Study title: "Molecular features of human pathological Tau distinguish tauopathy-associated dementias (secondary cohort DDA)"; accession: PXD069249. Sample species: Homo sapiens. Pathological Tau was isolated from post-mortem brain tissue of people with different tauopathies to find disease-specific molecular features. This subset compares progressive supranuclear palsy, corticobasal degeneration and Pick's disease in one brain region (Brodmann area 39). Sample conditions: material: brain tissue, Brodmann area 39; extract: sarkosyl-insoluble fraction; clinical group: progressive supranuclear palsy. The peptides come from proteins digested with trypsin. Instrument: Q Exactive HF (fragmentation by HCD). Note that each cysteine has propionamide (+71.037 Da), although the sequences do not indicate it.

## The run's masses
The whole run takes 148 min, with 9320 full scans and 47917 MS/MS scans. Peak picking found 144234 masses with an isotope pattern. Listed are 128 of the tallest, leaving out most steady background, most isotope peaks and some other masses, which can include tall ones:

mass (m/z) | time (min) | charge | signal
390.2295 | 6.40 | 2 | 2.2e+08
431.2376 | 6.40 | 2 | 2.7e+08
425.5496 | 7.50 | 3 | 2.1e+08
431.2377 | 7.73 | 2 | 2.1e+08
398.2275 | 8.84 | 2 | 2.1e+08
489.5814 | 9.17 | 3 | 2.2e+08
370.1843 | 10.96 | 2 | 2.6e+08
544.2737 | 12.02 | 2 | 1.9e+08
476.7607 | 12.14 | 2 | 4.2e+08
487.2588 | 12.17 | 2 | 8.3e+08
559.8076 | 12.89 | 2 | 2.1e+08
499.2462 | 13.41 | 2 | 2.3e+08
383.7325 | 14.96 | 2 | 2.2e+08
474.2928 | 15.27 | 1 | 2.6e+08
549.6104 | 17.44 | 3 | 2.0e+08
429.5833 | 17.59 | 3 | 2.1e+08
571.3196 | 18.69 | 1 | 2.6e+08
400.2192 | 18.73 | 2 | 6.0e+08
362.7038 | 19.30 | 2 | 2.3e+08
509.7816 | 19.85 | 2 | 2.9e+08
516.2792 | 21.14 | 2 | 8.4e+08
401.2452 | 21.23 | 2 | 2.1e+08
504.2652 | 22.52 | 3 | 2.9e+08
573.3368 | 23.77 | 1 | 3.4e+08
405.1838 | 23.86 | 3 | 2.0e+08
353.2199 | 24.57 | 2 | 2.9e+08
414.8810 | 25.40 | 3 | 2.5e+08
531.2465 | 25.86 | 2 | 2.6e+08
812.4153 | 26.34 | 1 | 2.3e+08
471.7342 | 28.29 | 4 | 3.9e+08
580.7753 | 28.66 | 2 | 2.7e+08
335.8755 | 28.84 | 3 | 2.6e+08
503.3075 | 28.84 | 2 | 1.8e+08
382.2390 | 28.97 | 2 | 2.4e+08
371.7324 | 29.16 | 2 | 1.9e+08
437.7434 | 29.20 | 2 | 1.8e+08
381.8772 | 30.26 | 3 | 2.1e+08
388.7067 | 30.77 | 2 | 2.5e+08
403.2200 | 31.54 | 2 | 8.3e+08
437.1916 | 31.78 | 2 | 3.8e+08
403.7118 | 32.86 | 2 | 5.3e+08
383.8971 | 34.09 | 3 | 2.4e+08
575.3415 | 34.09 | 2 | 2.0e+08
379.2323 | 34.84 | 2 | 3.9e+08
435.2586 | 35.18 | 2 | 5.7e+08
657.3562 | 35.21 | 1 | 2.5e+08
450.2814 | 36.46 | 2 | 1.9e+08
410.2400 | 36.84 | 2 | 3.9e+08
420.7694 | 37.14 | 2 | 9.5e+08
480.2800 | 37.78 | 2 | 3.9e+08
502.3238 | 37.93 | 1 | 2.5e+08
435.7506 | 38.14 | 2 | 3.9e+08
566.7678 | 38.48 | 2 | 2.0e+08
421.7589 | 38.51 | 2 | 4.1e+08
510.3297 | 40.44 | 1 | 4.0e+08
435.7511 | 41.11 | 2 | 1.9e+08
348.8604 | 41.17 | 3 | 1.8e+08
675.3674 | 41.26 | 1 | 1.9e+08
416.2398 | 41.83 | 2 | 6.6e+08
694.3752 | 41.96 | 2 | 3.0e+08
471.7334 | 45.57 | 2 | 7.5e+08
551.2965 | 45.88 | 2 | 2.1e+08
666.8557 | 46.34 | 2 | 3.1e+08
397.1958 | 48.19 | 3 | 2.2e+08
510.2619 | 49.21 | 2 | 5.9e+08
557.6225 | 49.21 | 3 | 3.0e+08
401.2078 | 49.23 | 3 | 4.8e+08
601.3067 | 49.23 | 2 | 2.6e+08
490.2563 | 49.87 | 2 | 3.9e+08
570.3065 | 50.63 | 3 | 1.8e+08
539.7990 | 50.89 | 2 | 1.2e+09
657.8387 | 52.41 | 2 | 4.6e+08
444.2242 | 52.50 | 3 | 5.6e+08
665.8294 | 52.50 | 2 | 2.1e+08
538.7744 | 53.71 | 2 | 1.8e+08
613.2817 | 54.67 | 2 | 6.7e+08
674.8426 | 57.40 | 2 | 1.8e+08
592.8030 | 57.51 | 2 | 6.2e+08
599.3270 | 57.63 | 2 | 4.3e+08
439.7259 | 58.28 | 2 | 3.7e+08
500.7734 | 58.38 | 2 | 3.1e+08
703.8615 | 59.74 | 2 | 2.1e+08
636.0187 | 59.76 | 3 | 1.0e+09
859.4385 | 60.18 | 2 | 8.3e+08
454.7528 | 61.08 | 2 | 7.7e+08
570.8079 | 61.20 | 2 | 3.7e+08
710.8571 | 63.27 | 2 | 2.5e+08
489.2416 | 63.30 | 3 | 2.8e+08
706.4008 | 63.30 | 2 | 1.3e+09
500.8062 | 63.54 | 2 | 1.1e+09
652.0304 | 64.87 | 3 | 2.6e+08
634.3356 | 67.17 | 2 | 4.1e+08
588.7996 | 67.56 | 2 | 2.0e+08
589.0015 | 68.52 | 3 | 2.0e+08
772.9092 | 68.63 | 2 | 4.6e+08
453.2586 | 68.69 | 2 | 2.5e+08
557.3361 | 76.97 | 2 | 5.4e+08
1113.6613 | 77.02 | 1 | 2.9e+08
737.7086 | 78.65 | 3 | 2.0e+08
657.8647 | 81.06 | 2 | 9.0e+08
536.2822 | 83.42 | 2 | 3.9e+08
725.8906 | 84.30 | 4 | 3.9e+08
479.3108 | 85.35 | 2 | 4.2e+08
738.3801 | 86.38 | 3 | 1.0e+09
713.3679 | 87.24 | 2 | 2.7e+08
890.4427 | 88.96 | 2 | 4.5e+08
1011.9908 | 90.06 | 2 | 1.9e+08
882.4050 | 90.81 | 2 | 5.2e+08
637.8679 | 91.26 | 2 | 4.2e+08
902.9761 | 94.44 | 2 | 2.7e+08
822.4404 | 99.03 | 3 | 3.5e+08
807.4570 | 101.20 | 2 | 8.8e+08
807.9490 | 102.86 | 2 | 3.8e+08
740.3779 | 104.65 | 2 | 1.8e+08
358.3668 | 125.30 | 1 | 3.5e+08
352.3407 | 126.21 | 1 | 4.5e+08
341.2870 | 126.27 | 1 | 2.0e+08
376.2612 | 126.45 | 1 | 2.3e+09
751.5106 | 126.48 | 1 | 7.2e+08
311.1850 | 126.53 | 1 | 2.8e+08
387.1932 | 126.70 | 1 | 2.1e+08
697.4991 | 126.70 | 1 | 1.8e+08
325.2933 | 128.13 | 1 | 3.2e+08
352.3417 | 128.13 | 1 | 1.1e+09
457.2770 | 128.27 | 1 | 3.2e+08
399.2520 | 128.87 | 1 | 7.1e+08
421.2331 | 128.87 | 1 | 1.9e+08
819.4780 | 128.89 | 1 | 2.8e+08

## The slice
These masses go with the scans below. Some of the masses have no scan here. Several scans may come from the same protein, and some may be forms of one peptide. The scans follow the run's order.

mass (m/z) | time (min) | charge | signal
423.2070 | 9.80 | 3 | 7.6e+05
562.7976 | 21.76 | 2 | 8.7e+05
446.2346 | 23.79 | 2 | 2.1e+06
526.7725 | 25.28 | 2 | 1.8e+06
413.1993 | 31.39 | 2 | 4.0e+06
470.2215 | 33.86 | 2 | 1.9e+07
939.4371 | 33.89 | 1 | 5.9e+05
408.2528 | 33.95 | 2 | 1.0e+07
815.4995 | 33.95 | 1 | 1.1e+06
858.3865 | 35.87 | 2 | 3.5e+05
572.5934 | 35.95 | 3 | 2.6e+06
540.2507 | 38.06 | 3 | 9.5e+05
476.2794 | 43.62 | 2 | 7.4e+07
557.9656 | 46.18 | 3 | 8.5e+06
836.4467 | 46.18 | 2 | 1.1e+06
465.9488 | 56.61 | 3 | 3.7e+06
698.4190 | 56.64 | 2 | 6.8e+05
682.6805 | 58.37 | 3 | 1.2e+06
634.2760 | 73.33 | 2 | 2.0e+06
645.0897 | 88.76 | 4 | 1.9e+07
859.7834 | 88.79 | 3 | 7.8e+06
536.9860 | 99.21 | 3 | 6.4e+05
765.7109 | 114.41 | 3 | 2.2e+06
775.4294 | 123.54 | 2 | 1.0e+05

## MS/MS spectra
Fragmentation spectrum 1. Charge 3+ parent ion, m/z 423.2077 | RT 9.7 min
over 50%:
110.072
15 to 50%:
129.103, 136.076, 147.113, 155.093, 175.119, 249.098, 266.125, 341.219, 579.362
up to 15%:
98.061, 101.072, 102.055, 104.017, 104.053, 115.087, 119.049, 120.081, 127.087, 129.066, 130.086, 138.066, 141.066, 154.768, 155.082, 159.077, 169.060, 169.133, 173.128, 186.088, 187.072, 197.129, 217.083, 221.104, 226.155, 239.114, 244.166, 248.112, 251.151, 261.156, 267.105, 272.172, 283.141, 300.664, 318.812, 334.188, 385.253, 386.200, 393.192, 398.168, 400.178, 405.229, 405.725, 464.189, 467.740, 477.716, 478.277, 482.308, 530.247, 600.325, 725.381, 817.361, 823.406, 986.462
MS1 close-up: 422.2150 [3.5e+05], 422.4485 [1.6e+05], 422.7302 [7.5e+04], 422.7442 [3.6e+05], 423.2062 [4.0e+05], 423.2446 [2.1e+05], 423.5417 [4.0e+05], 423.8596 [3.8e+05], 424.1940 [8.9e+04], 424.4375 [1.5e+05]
Possible identities:
* PGQDTYQHPPK | 0.99
What each peak is: 110.07 immonium H | 341.22 y3 | 129.10 y1-H2O | 136.08 immonium Y | 147.11 y1 | 244.17 y2 | 130.09 y1-NH3 | 101.07 immonium Q | 398.17 b4 | 226.16 y2-H2O | 155.08 b2 | 283.14 b3 | 478.28 y4 | 127.09 a2

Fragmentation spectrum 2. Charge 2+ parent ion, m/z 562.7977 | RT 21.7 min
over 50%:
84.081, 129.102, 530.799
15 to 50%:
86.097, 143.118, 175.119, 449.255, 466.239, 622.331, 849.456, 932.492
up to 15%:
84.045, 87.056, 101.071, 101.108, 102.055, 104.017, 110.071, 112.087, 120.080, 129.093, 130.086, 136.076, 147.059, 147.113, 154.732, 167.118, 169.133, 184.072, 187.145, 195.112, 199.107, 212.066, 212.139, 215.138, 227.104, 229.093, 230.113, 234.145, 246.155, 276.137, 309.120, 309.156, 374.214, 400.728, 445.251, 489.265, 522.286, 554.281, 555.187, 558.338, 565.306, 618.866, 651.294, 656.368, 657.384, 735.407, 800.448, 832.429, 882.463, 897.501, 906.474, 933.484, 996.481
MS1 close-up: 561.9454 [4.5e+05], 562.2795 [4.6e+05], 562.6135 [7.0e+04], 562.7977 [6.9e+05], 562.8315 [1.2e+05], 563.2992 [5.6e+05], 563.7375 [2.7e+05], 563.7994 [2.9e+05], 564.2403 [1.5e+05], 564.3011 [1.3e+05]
Possible identities:
* KM[+15.9949]NLGVGAYR | 0.99
What each peak is: 84.08 immonium K-NH3 | 530.80 precursor-CH4SO^2 | 622.33 y6 | 86.10 immonium L/I | 849.46 y8 | 932.49 y9-CH4SO | 175.12 y1 | 466.24 y4 | 136.08 immonium Y | 735.41 y7 | 212.14 b2-CH4SO | 996.48 y9 | 554.28 precursor-NH3^2 | 101.11 a1 | 832.43 y8-NH3 | 87.06 immonium N | 565.31 y5 | 112.09 immonium R-NH3 | 276.14 b2

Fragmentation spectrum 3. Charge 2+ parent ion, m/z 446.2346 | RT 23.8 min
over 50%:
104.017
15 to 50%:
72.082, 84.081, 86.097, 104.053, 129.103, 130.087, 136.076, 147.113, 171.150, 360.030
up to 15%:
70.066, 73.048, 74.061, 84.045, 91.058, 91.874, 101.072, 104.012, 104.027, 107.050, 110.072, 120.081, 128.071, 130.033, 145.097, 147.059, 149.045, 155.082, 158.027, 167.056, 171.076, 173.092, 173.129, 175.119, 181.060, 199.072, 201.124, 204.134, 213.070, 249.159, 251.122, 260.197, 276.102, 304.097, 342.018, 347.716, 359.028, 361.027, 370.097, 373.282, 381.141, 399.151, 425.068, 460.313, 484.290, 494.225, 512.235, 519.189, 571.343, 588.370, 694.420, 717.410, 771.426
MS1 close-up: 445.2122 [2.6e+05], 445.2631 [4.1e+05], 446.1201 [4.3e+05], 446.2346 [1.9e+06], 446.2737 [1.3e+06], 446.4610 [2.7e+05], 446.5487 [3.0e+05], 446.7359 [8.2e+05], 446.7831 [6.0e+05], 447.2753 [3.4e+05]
Possible identities:
* CEQSLLK | 0.99
What each peak is: 86.10 immonium L/I | 84.08 immonium K-NH3 | 147.11 y1 | 129.10 y1-H2O | 130.09 y1-NH3 | 147.06 a1 | 260.20 y2 | 101.07 immonium Q | 84.05 immonium E-H2O | 460.31 y4 | 276.10 a2 | 304.10 b2 | 588.37 y5 | 571.34 y5-NH3 | 373.28 y3 | 519.19 b4 | 717.41 y6

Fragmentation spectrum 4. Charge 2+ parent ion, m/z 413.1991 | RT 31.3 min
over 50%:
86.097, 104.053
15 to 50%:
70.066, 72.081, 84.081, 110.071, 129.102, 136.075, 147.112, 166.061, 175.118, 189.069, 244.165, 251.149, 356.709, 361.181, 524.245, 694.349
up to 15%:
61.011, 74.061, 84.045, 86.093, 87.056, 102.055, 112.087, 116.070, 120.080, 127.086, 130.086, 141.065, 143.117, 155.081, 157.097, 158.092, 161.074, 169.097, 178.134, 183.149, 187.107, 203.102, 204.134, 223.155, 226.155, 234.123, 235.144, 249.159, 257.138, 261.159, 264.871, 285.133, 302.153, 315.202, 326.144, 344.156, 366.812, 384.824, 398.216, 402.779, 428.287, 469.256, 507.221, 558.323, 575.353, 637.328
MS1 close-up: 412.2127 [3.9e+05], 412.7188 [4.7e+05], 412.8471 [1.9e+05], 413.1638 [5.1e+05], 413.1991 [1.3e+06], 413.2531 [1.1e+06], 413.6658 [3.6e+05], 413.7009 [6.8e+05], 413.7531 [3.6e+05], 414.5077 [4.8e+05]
Possible identities:
* MGLYGER | 0.98
What each peak is: 86.10 immonium L/I | 104.05 immonium M | 189.07 b2 | 524.25 y4 | 136.08 immonium Y | 175.12 y1 | 694.35 y6 | 361.18 y3 | 161.07 a2 | 302.15 b3 | 637.33 y5 | 102.06 immonium E | 84.05 immonium E-H2O | 112.09 immonium R-NH3 | 158.09 y1-NH3 | 507.22 y4-NH3 | 344.16 y3-NH3

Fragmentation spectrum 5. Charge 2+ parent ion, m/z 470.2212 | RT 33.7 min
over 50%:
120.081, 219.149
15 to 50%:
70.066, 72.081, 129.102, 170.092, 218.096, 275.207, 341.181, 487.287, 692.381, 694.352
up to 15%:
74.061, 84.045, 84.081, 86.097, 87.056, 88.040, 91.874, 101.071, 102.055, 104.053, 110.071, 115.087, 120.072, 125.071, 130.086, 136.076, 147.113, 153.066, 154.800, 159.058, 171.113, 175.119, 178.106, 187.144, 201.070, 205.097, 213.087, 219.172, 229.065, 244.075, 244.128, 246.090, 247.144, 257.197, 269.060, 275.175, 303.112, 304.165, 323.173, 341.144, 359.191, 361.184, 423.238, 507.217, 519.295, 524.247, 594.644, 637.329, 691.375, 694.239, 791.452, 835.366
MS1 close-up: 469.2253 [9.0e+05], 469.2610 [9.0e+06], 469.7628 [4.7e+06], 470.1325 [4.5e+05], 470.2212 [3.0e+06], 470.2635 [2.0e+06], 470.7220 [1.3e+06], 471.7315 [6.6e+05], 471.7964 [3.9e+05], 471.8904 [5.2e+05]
Relative to scan 4, the neutral mass is about 114.04 Da heavier. Recurring here: that scan's y1, y3, y4, y5 and y6. Shifted by that mass: that scan's b2 to 303.11 (b3 here).
Possible identities:
* NMGLYGER | 0.99
What each peak is: 694.35 y6 | 218.10 a2 | 524.25 y4 | 86.10 immonium L/I | 246.09 b2 | 175.12 y1 | 104.05 immonium M | 361.18 y3 | 304.17 y2 | 136.08 immonium Y | 637.33 y5 | 303.11 b3 | 87.06 a1 | 229.07 b2-NH3 | 507.22 y4-NH3 | 84.05 immonium E-H2O | 102.06 immonium E

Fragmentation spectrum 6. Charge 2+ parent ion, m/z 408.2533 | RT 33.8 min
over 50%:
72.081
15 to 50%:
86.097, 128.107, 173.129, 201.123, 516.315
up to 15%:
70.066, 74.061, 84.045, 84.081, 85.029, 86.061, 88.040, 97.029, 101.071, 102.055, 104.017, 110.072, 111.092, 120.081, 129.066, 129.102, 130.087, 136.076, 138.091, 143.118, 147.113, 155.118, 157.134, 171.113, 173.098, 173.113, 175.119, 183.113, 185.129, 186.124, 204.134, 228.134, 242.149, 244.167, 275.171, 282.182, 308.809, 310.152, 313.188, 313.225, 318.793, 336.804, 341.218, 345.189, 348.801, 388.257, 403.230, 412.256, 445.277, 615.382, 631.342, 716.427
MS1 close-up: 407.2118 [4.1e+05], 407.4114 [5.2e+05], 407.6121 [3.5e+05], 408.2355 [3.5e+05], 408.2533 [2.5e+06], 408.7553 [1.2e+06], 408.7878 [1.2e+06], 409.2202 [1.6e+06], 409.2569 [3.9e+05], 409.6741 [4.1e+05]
Possible identities:
* VTVAGLAGK | 0.99
What each peak is: 72.08 immonium V | 173.13 a2 | 86.10 immonium L/I | 201.12 b2 | 516.32 y6 | 275.17 y3 | 183.11 b2-H2O | 204.13 y2 | 615.38 y7 | 445.28 y5 | 129.10 y1-H2O | 147.11 y1 | 157.13 LA-CO internal | 242.15 AGL internal | 84.08 immonium K-NH3 | 313.19 AGLA internal | 171.11 VA internal | 101.07 AG-CO internal | 282.18 b3-H2O | 130.09 y1-NH3 | 74.06 immonium T | 143.12 VA-CO internal | 716.43 y8 | 388.26 y4 | 228.13 VAG internal | 185.13 LA internal | 186.12 y2-H2O | 341.22 VAGL internal | 129.07 AG internal

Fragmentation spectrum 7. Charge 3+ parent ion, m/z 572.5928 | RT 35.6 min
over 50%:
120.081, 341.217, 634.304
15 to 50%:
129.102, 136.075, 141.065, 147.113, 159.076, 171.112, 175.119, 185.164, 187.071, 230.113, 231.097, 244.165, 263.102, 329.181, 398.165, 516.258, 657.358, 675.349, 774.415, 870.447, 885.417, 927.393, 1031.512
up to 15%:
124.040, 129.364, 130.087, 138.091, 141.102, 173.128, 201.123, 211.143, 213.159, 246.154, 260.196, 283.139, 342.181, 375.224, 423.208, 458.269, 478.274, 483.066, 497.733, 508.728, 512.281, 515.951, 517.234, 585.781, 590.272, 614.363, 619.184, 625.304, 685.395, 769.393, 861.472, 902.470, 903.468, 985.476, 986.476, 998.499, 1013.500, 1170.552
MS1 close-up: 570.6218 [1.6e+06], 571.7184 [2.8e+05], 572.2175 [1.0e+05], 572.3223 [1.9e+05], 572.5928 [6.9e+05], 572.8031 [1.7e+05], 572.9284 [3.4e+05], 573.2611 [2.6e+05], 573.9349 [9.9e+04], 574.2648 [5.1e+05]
Relative to scan 1, the neutral mass is about 448.16 Da heavier. Shared peaks include scan 1's y1, y2, y3 and y4.
Possible identities:
* GEFDPGQDTYQHPPK | 0.99
What each peak is: 341.22 y3 | 634.30 y11^2 | 120.08 immonium F | 159.08 a2 | 129.10 y1-H2O | 187.07 b2 | 136.08 immonium Y | 244.17 y2 | 147.11 y1 | 870.45 y7 | 398.17 DPGQ internal | 171.11 y3^2 | 263.10 FD internal | 478.27 y4 | 283.14 PGQ internal | 1170.55 y10 | 130.09 y1-NH3 | 625.30 y11-H2O^2 | 585.78 y10^2 | 985.48 y8 | 769.39 y6

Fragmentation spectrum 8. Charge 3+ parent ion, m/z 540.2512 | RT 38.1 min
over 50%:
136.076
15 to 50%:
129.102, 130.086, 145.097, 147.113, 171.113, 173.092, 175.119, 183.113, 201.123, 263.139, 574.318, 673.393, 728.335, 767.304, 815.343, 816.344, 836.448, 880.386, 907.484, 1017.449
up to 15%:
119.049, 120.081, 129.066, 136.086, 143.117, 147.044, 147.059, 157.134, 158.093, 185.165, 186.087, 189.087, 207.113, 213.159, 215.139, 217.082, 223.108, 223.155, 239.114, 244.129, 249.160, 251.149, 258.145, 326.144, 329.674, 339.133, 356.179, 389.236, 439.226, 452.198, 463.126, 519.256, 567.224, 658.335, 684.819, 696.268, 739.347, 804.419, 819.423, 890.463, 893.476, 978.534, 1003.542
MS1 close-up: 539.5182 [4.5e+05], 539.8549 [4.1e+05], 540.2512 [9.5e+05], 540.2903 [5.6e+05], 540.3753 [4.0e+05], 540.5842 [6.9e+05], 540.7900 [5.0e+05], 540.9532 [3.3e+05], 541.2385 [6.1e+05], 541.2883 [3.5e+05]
Possible identities:
* YSTHLHLAEDCMK | 0.99
What each peak is: 136.08 immonium Y | 129.10 y1-H2O | 147.11 y1 | 767.30 y6 | 728.34 y12^2 | 130.09 y1-NH3 | 880.39 y7 | 1017.45 y8 | 326.14 STH internal | 223.11 a2 | 696.27 y5 | 452.20 y3 | 439.23 STHL internal | 684.82 y11^2 | 567.22 y4 | 739.35 b6
Probably co-isolated: TAAYVNAIEK (2+), giving 173.09 b2 | 244.13 b3 | 389.24 y3 | 574.32 y5 | 804.42 b8 | 836.45 y7 | 907.48 y8

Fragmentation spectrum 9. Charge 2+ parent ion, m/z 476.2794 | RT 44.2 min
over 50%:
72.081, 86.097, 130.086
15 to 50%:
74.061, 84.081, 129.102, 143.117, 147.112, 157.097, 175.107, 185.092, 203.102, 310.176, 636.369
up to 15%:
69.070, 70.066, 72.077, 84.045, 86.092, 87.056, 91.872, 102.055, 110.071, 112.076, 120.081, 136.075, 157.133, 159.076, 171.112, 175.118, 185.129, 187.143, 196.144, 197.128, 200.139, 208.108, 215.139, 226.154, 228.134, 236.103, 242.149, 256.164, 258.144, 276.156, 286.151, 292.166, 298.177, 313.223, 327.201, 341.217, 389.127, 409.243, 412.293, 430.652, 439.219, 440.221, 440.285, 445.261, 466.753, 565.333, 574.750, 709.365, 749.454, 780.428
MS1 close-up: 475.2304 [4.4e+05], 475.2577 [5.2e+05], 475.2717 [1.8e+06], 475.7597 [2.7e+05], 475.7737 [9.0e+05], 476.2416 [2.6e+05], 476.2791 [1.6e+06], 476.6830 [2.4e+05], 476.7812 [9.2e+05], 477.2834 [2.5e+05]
Possible identities:
* KAVLTEYK | 0.75
* TITLNVYK | 0.10
Another sequence also explains some of the peaks.
What each peak is (top candidate): 86.10 immonium L/I | 72.08 immonium V | 130.09 y1-NH3 | 129.10 y1-H2O | 147.11 y1 | 84.08 immonium K-NH3 | 310.18 y2 | 74.06 immonium T | 136.08 immonium Y | 84.05 immonium E-H2O | 102.06 immonium E | 200.14 b2 | 412.29 b4 | 439.22 y3 | 292.17 y2-H2O

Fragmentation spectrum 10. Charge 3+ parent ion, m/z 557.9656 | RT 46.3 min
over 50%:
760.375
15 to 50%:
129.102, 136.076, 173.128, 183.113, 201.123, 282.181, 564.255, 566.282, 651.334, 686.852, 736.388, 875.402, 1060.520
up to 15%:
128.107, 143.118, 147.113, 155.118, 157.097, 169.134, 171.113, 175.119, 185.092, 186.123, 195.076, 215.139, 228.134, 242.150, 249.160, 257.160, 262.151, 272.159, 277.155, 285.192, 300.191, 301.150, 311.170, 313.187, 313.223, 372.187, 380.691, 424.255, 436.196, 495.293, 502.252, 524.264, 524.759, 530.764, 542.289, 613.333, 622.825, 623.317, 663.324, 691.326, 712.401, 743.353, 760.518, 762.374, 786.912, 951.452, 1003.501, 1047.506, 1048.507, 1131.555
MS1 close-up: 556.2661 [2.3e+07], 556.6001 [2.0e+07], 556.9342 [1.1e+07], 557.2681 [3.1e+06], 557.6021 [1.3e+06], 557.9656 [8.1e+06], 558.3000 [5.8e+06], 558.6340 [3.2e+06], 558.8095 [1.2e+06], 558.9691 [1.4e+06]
Against scan 6, the neutral mass is about 856.38 Da heavier. Recurring here: that scan's b2. Shifted by that mass: that scan's y1 to 1003.50 (y8 here), y2 to 1060.52 (y9 here), y3 to 1131.56 (y10 here).
Possible identities:
* VTVAGLAGKDPVQCSR | 0.99
What each peak is: 760.38 y6 | 686.85 y13^2 | 875.40 y7 | 173.13 a2 | 651.33 y12^2 | 282.18 b3-H2O | 201.12 b2 | 1060.52 y9 | 736.39 y14^2 | 566.28 y10^2 | 183.11 b2-H2O | 564.26 y4 | 530.76 y9^2 | 1131.56 y10 | 372.19 AGKD internal | 143.12 VA-CO internal | 228.13 VQ internal | 242.15 AGL internal | 186.12 GK internal | 171.11 VA internal | 436.20 y3 | 786.91 y15^2 | 622.83 y11^2 | 301.15 GKD internal | 1003.50 y8 | 380.69 y6^2 | 262.15 y2 | 663.32 y5 | 313.19 AGLA internal | 257.16 AGK internal | 743.35 y6-NH3 | 300.19 b3 | 502.25 y8^2 | 175.12 y1 | 272.16 TVA internal

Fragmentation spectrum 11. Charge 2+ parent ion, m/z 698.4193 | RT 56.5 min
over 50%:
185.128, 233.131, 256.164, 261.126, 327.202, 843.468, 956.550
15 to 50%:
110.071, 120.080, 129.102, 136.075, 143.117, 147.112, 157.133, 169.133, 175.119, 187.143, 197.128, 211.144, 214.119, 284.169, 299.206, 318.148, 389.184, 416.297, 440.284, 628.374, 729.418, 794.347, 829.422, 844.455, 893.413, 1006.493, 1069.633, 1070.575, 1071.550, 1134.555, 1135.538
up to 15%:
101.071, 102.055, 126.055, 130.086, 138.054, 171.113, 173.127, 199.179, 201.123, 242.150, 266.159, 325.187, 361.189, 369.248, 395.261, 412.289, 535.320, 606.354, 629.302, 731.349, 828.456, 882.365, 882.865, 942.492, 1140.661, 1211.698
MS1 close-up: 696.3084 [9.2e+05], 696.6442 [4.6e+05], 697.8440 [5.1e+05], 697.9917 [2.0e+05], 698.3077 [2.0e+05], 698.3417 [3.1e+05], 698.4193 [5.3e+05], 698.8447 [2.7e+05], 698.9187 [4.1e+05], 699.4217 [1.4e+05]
Possible identities:
* IAAAILNTPDLRK | 0.99
What each peak is: 956.55 y8 | 327.20 b4 | 256.16 b3 | 843.47 y7 | 185.13 b2 | 416.30 y3 | 129.10 y1-H2O | 440.28 b5 | 299.21 a4 | 1069.63 y9 | 147.11 y1 | 157.13 a2 | 729.42 y6 | 214.12 AAA internal | 628.37 y5 | 606.35 y11^2 | 130.09 y1-NH3 | 412.29 a5 | 1211.70 y11 | 369.25 AAIL internal | 1140.66 y10 | 535.32 y9^2

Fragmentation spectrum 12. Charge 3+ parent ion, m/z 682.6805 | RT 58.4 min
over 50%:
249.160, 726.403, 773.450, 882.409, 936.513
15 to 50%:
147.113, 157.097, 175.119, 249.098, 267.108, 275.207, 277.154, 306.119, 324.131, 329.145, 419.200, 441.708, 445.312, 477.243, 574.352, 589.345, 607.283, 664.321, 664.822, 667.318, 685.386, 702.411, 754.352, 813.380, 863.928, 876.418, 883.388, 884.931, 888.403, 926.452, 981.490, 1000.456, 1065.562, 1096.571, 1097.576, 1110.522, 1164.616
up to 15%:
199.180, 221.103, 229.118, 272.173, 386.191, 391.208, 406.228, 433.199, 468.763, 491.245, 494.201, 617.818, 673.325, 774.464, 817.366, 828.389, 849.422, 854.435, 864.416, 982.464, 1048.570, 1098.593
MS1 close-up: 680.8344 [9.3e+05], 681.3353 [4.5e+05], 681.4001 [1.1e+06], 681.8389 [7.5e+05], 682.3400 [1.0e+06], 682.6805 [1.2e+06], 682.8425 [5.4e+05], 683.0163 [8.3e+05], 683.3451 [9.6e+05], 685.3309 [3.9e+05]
Possible identities:
* SPDGHLFQVEYAQEAVKK | 0.99
What each peak is: 936.51 y8 | 882.41 b8 | 773.45 y7 | 1065.56 y9 | 1110.52 b10 | 754.35 b7 | 147.11 y1 | 441.71 b8^2 | 702.41 y6 | 607.28 b6 | 574.35 y5 | 1164.62 y10 | 275.21 y2 | 445.31 y4 | 329.15 AQE internal | 667.32 PDGHLF internal | 685.39 y6-NH3 | 157.10 a2 | 433.20 b8-NH3^2 | 494.20 b5 | 491.25 b9^2 | 468.76 y8^2

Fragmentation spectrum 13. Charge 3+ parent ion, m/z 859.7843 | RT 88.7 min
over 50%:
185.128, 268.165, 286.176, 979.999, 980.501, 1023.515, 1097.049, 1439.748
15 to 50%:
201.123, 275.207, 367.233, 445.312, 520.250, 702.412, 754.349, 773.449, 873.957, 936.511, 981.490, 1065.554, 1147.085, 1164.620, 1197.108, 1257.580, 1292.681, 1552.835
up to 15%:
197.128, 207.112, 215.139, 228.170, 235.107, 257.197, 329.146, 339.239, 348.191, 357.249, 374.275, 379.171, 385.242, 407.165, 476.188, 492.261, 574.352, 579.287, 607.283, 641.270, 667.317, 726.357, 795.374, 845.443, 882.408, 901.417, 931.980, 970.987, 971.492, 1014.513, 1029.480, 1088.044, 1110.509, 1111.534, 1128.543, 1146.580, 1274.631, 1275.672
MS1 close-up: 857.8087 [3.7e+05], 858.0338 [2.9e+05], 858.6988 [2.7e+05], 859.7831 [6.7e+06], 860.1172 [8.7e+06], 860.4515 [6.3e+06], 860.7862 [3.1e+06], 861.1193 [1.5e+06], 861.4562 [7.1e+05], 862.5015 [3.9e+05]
Relative to scan 12, the neutral mass is about 531.31 Da heavier. Shared peaks include scan 12's y2, y4, y5, y6, y7, y8, y9 and y10.
Possible identities:
* AITVFSPDGHLFQVEYAQEAVKK | 0.99
What each peak is: 268.17 b3-H2O | 980.50 y17^2 M+1 | 1097.05 y19^2 | 286.18 b3 | 980.00 y17^2 | 1023.52 y18^2 | 1439.75 y12 | 185.13 b2 | 367.23 b4-H2O | 936.51 y8 | 1065.55 y9 | 275.21 y2 | 1197.11 y21^2 | 1552.84 y13 | 201.12 TV internal | 1164.62 y10 | 773.45 y7 | 1147.09 y20^2 M+1 | 873.96 y15^2 | 1292.68 y11 | 445.31 y4 | 520.25 PDGHL internal | 702.41 y6 | 1088.04 y19-H2O^2 | 971.49 y17-NH3^2 | 1146.58 y20^2 | 407.17 PDGH internal | 574.35 y5 | 385.24 b4 | 667.32 PDGHLF internal | 374.28 y3 | 348.19 TVF internal | 329.15 AQE internal | 235.11 FS internal | 207.11 FS-CO internal | 1014.51 y18-H2O^2 | 257.20 y2-H2O | 970.99 y17-H2O^2 | 845.44 y14^2 | 215.14 IT internal | 197.13 IT-H2O internal | 228.17 VK internal | 357.25 y3-NH3

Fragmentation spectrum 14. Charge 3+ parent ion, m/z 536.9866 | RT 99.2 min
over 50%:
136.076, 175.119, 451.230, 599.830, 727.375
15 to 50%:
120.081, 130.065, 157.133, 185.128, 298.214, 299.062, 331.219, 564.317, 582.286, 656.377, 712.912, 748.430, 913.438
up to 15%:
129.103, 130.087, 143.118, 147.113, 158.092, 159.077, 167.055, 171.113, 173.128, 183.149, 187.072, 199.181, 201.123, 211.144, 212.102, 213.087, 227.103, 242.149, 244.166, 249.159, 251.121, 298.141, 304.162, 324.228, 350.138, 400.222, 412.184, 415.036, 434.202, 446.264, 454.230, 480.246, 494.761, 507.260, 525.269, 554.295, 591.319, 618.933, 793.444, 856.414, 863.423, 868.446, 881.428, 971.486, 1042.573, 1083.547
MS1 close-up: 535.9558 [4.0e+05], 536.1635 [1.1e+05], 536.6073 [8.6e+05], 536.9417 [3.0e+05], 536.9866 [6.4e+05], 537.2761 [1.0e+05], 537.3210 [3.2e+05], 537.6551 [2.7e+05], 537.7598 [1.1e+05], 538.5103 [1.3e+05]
Possible identities:
* IALLPLLQAETDRR | 0.98
What each peak is: 599.83 y10^2 | 175.12 y1 | 712.91 y12^2 | 185.13 b2 | 748.43 y13^2 | 157.13 a2 | 656.38 y11^2 | 298.21 b3 | 331.22 y2 | 494.76 y8^2 | 591.32 y10-NH3^2 | 158.09 y1-NH3 | 324.23 LLP internal | 971.49 y8-NH3
Probably co-isolated: LGGPEAGLGEYLFER (3+), giving 171.11 b2 | 304.16 y2 | 451.23 y3 | 454.23 b5 | 525.27 b6 | 564.32 y4 | 582.29 b7 | 727.38 y5 | 856.41 y6 | 913.44 y7 | 1083.55 y9

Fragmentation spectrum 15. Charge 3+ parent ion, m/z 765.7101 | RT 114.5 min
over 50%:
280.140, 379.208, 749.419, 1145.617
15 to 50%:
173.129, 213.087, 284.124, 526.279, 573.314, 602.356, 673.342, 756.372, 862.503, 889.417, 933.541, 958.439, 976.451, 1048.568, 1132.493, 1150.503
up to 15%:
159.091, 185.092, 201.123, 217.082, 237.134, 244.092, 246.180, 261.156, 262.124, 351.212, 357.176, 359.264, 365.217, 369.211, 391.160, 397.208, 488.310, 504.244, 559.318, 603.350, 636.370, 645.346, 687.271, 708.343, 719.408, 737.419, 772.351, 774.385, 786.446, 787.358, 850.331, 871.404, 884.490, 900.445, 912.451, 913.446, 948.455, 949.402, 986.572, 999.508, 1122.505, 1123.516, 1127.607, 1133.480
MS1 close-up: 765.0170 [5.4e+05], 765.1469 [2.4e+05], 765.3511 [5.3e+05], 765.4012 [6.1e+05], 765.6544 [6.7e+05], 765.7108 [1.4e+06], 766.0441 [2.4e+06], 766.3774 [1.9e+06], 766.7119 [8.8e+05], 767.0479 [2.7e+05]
Possible identities:
* AAHVFFTDSCPDALFNELVK | 0.99
What each peak is: 1145.62 y10 | 749.42 y6 | 280.14 b3 | 379.21 b4 | 933.54 y8 | 213.09 PD internal | 958.44 b9-H2O | 976.45 b9 | 862.50 y7 | 284.12 PDA internal | 673.34 b6 | 526.28 b5 | 1048.57 y9 | 889.42 b8 | 573.31 y10^2 | 1132.49 b10-H2O | 602.36 y5 | 756.37 b7-H2O | 1150.50 b10 | 774.39 b7 | 351.21 a4 | 391.16 FNE internal | 185.09 PD-CO internal | 397.21 PDAL internal | 246.18 y2 | 357.18 NEL internal | 359.26 y3 | 504.24 LFNE internal | 244.09 NE internal | 217.08 TD internal | 237.13 HV internal | 488.31 y4 | 948.46 a9 | 1123.52 a10 M+1 | 1122.51 a10 | 645.35 a6 | 871.40 b8-H2O | 1127.61 y10-H2O

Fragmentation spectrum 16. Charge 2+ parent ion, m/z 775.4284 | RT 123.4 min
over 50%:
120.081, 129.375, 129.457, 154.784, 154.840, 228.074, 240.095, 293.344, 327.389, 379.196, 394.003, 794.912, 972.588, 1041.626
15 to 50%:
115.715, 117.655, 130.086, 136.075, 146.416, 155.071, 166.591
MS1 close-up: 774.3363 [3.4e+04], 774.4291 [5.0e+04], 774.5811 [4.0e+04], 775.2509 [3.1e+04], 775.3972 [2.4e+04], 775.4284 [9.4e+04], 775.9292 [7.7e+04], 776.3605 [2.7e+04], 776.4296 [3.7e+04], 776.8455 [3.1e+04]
Possible identities: unknown

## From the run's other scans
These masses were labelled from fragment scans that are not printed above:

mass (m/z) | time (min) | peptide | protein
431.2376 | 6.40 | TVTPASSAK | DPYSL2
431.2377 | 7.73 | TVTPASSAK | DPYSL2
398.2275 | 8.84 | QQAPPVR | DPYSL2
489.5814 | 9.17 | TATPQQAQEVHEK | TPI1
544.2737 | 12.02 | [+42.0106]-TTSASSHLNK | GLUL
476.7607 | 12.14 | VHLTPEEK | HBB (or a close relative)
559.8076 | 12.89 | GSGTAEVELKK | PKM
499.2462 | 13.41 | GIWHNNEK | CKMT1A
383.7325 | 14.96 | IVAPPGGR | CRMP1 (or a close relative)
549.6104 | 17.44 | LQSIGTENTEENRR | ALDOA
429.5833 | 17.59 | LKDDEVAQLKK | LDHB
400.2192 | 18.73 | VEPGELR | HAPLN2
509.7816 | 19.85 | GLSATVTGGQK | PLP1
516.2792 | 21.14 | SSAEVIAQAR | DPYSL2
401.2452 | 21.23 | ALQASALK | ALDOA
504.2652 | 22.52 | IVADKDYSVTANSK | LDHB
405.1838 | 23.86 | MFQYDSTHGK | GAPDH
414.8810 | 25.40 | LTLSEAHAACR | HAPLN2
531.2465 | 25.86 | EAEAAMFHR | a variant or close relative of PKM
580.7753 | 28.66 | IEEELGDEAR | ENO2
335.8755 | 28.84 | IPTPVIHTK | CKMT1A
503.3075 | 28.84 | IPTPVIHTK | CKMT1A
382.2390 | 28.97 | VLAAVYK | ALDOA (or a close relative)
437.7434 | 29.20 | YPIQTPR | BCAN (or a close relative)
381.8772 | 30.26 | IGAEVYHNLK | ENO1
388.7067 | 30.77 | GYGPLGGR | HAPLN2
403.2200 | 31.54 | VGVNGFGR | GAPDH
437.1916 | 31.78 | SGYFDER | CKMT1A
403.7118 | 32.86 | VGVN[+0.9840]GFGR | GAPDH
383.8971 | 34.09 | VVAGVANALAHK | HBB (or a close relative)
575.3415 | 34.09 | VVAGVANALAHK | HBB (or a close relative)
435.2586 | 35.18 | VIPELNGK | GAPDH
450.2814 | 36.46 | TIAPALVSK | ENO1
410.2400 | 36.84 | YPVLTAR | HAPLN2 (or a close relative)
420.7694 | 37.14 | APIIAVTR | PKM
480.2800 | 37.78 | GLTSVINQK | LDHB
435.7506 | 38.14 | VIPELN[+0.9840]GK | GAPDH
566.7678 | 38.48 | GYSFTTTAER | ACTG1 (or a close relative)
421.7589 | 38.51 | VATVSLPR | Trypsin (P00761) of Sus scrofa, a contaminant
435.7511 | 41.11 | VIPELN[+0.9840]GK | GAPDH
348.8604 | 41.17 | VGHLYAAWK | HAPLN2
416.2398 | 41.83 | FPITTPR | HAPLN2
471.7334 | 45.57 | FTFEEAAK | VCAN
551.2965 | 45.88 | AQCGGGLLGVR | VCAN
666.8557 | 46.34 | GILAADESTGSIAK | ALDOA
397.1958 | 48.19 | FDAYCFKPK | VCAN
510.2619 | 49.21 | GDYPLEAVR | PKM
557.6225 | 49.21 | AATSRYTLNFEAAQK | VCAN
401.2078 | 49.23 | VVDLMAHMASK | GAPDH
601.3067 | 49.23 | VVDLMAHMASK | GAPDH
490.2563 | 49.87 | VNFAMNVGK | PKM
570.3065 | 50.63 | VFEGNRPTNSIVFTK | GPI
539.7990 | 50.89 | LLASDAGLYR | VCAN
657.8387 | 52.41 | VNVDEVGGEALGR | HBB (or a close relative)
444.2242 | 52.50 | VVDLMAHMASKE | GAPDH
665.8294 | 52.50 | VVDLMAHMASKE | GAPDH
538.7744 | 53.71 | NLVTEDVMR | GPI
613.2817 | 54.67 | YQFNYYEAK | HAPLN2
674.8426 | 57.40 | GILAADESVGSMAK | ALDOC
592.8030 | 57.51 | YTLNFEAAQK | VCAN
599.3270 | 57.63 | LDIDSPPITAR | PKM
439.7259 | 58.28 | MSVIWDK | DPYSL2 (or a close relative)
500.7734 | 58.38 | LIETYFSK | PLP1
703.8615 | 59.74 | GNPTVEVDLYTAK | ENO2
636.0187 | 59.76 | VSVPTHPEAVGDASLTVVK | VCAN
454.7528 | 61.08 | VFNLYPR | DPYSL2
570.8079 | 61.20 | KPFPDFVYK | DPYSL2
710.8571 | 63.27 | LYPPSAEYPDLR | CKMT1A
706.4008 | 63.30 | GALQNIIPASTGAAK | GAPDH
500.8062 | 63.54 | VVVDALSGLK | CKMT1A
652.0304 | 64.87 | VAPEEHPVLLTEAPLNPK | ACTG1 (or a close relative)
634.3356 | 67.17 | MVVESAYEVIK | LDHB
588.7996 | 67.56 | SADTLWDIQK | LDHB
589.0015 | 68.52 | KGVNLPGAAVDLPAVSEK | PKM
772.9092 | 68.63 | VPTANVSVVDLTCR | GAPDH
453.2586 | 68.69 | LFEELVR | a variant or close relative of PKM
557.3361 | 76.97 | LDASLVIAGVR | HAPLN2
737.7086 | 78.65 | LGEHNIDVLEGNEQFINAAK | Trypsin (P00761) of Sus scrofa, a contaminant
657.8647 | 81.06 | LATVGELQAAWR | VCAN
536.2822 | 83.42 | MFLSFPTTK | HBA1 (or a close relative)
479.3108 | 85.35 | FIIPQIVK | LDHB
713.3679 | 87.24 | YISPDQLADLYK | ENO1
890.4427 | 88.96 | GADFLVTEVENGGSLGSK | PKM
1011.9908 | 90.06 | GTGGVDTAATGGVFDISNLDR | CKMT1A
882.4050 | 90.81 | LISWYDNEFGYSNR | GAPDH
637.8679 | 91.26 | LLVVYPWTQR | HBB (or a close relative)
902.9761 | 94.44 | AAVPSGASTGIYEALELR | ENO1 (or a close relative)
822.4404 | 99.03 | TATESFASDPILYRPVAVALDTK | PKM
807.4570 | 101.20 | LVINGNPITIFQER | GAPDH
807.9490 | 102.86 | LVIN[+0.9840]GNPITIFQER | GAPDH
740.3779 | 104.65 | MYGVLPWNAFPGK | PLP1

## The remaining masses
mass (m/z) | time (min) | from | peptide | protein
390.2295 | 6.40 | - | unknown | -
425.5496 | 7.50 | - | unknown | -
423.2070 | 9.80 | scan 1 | PGQDTYQHPPK | ACO2
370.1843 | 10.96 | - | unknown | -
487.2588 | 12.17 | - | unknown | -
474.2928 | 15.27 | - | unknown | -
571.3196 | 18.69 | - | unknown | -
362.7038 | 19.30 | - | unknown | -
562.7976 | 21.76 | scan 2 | KM[+15.9949]NLGVGAYR | GOT2
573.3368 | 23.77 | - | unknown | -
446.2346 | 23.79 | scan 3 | CEQSLLK | NCDN
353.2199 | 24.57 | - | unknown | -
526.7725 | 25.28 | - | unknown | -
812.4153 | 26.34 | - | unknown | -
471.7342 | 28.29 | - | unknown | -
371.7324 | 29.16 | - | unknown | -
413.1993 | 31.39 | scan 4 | MGLYGER | GOT2
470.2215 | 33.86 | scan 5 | NMGLYGER | GOT2
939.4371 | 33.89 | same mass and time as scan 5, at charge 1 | NMGLYGER | GOT2
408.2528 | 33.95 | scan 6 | VTVAGLAGK | PARK7
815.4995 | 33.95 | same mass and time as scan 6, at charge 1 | VTVAGLAGK | PARK7
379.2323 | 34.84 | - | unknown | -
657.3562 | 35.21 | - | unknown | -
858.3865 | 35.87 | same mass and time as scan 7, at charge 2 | GEFDPGQDTYQHPPK | ACO2
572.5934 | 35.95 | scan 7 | GEFDPGQDTYQHPPK | ACO2
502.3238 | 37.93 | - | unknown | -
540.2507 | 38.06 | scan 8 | YSTHLHLAEDCMK | STXBP1
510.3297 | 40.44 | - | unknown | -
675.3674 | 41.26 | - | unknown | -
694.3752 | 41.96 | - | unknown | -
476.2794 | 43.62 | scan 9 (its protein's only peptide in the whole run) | KAVLTEYK (uncertain) | PROSER1, if the peptide is right (rests on one peptide)
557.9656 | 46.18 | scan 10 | VTVAGLAGKDPVQCSR | PARK7
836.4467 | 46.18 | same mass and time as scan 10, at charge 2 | VTVAGLAGKDPVQCSR | PARK7
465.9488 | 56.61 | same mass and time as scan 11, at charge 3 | IAAAILNTPDLRK | GOT2
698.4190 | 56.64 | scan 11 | IAAAILNTPDLRK | GOT2
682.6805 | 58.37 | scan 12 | SPDGHLFQVEYAQEAVKK | PSMA7 (or a close relative)
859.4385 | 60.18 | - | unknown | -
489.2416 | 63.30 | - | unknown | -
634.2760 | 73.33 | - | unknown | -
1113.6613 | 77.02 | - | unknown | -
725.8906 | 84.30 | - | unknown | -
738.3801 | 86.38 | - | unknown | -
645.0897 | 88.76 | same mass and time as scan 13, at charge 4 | AITVFSPDGHLFQVEYAQEAVKK | PSMA7 (or a close relative)
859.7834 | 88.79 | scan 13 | AITVFSPDGHLFQVEYAQEAVKK | PSMA7 (or a close relative)
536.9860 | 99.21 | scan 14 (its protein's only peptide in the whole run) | IALLPLLQAETDRR | NDUFA13 (rests on one peptide)
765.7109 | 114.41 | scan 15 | AAHVFFTDSCPDALFNELVK | STXBP1
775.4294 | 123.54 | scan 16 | unknown | -
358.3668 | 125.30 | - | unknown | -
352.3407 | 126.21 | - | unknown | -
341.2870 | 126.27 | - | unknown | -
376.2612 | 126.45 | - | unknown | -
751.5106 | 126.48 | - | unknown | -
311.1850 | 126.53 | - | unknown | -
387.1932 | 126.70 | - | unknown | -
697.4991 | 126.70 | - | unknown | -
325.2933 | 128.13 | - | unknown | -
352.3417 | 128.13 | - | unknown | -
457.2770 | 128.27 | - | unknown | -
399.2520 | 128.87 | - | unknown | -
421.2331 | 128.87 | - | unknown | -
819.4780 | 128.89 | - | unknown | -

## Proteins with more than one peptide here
- Scans 1 and 7: 2 peptides of Aconitate hydratase, mitochondrial (ACO2, Q99798). These scans cover residues 535-549 of its 780 residues.
- Scans 2, 4, 5 and 11: 4 peptides of Aspartate aminotransferase, mitochondrial (GOT2, P00505). These scans cover residues 59-68, 280-287 and 326-338 of its 430 residues.
- Scans 6 and 10: 2 peptides of Parkinson disease protein 7 (PARK7, Q99497). These scans cover residues 33-48 of its 189 residues.
- Scans 8 and 15: 2 peptides of Syntaxin-binding protein 1 (STXBP1, P61764). These scans cover residues 101-120 and 344-356 of its 594 residues.
- Scans 12 and 13: 2 peptides of Proteasome subunit alpha type-7 (PSMA7, O14818). These scans cover residues 6-28 of its 248 residues. Each could also come from a close relative.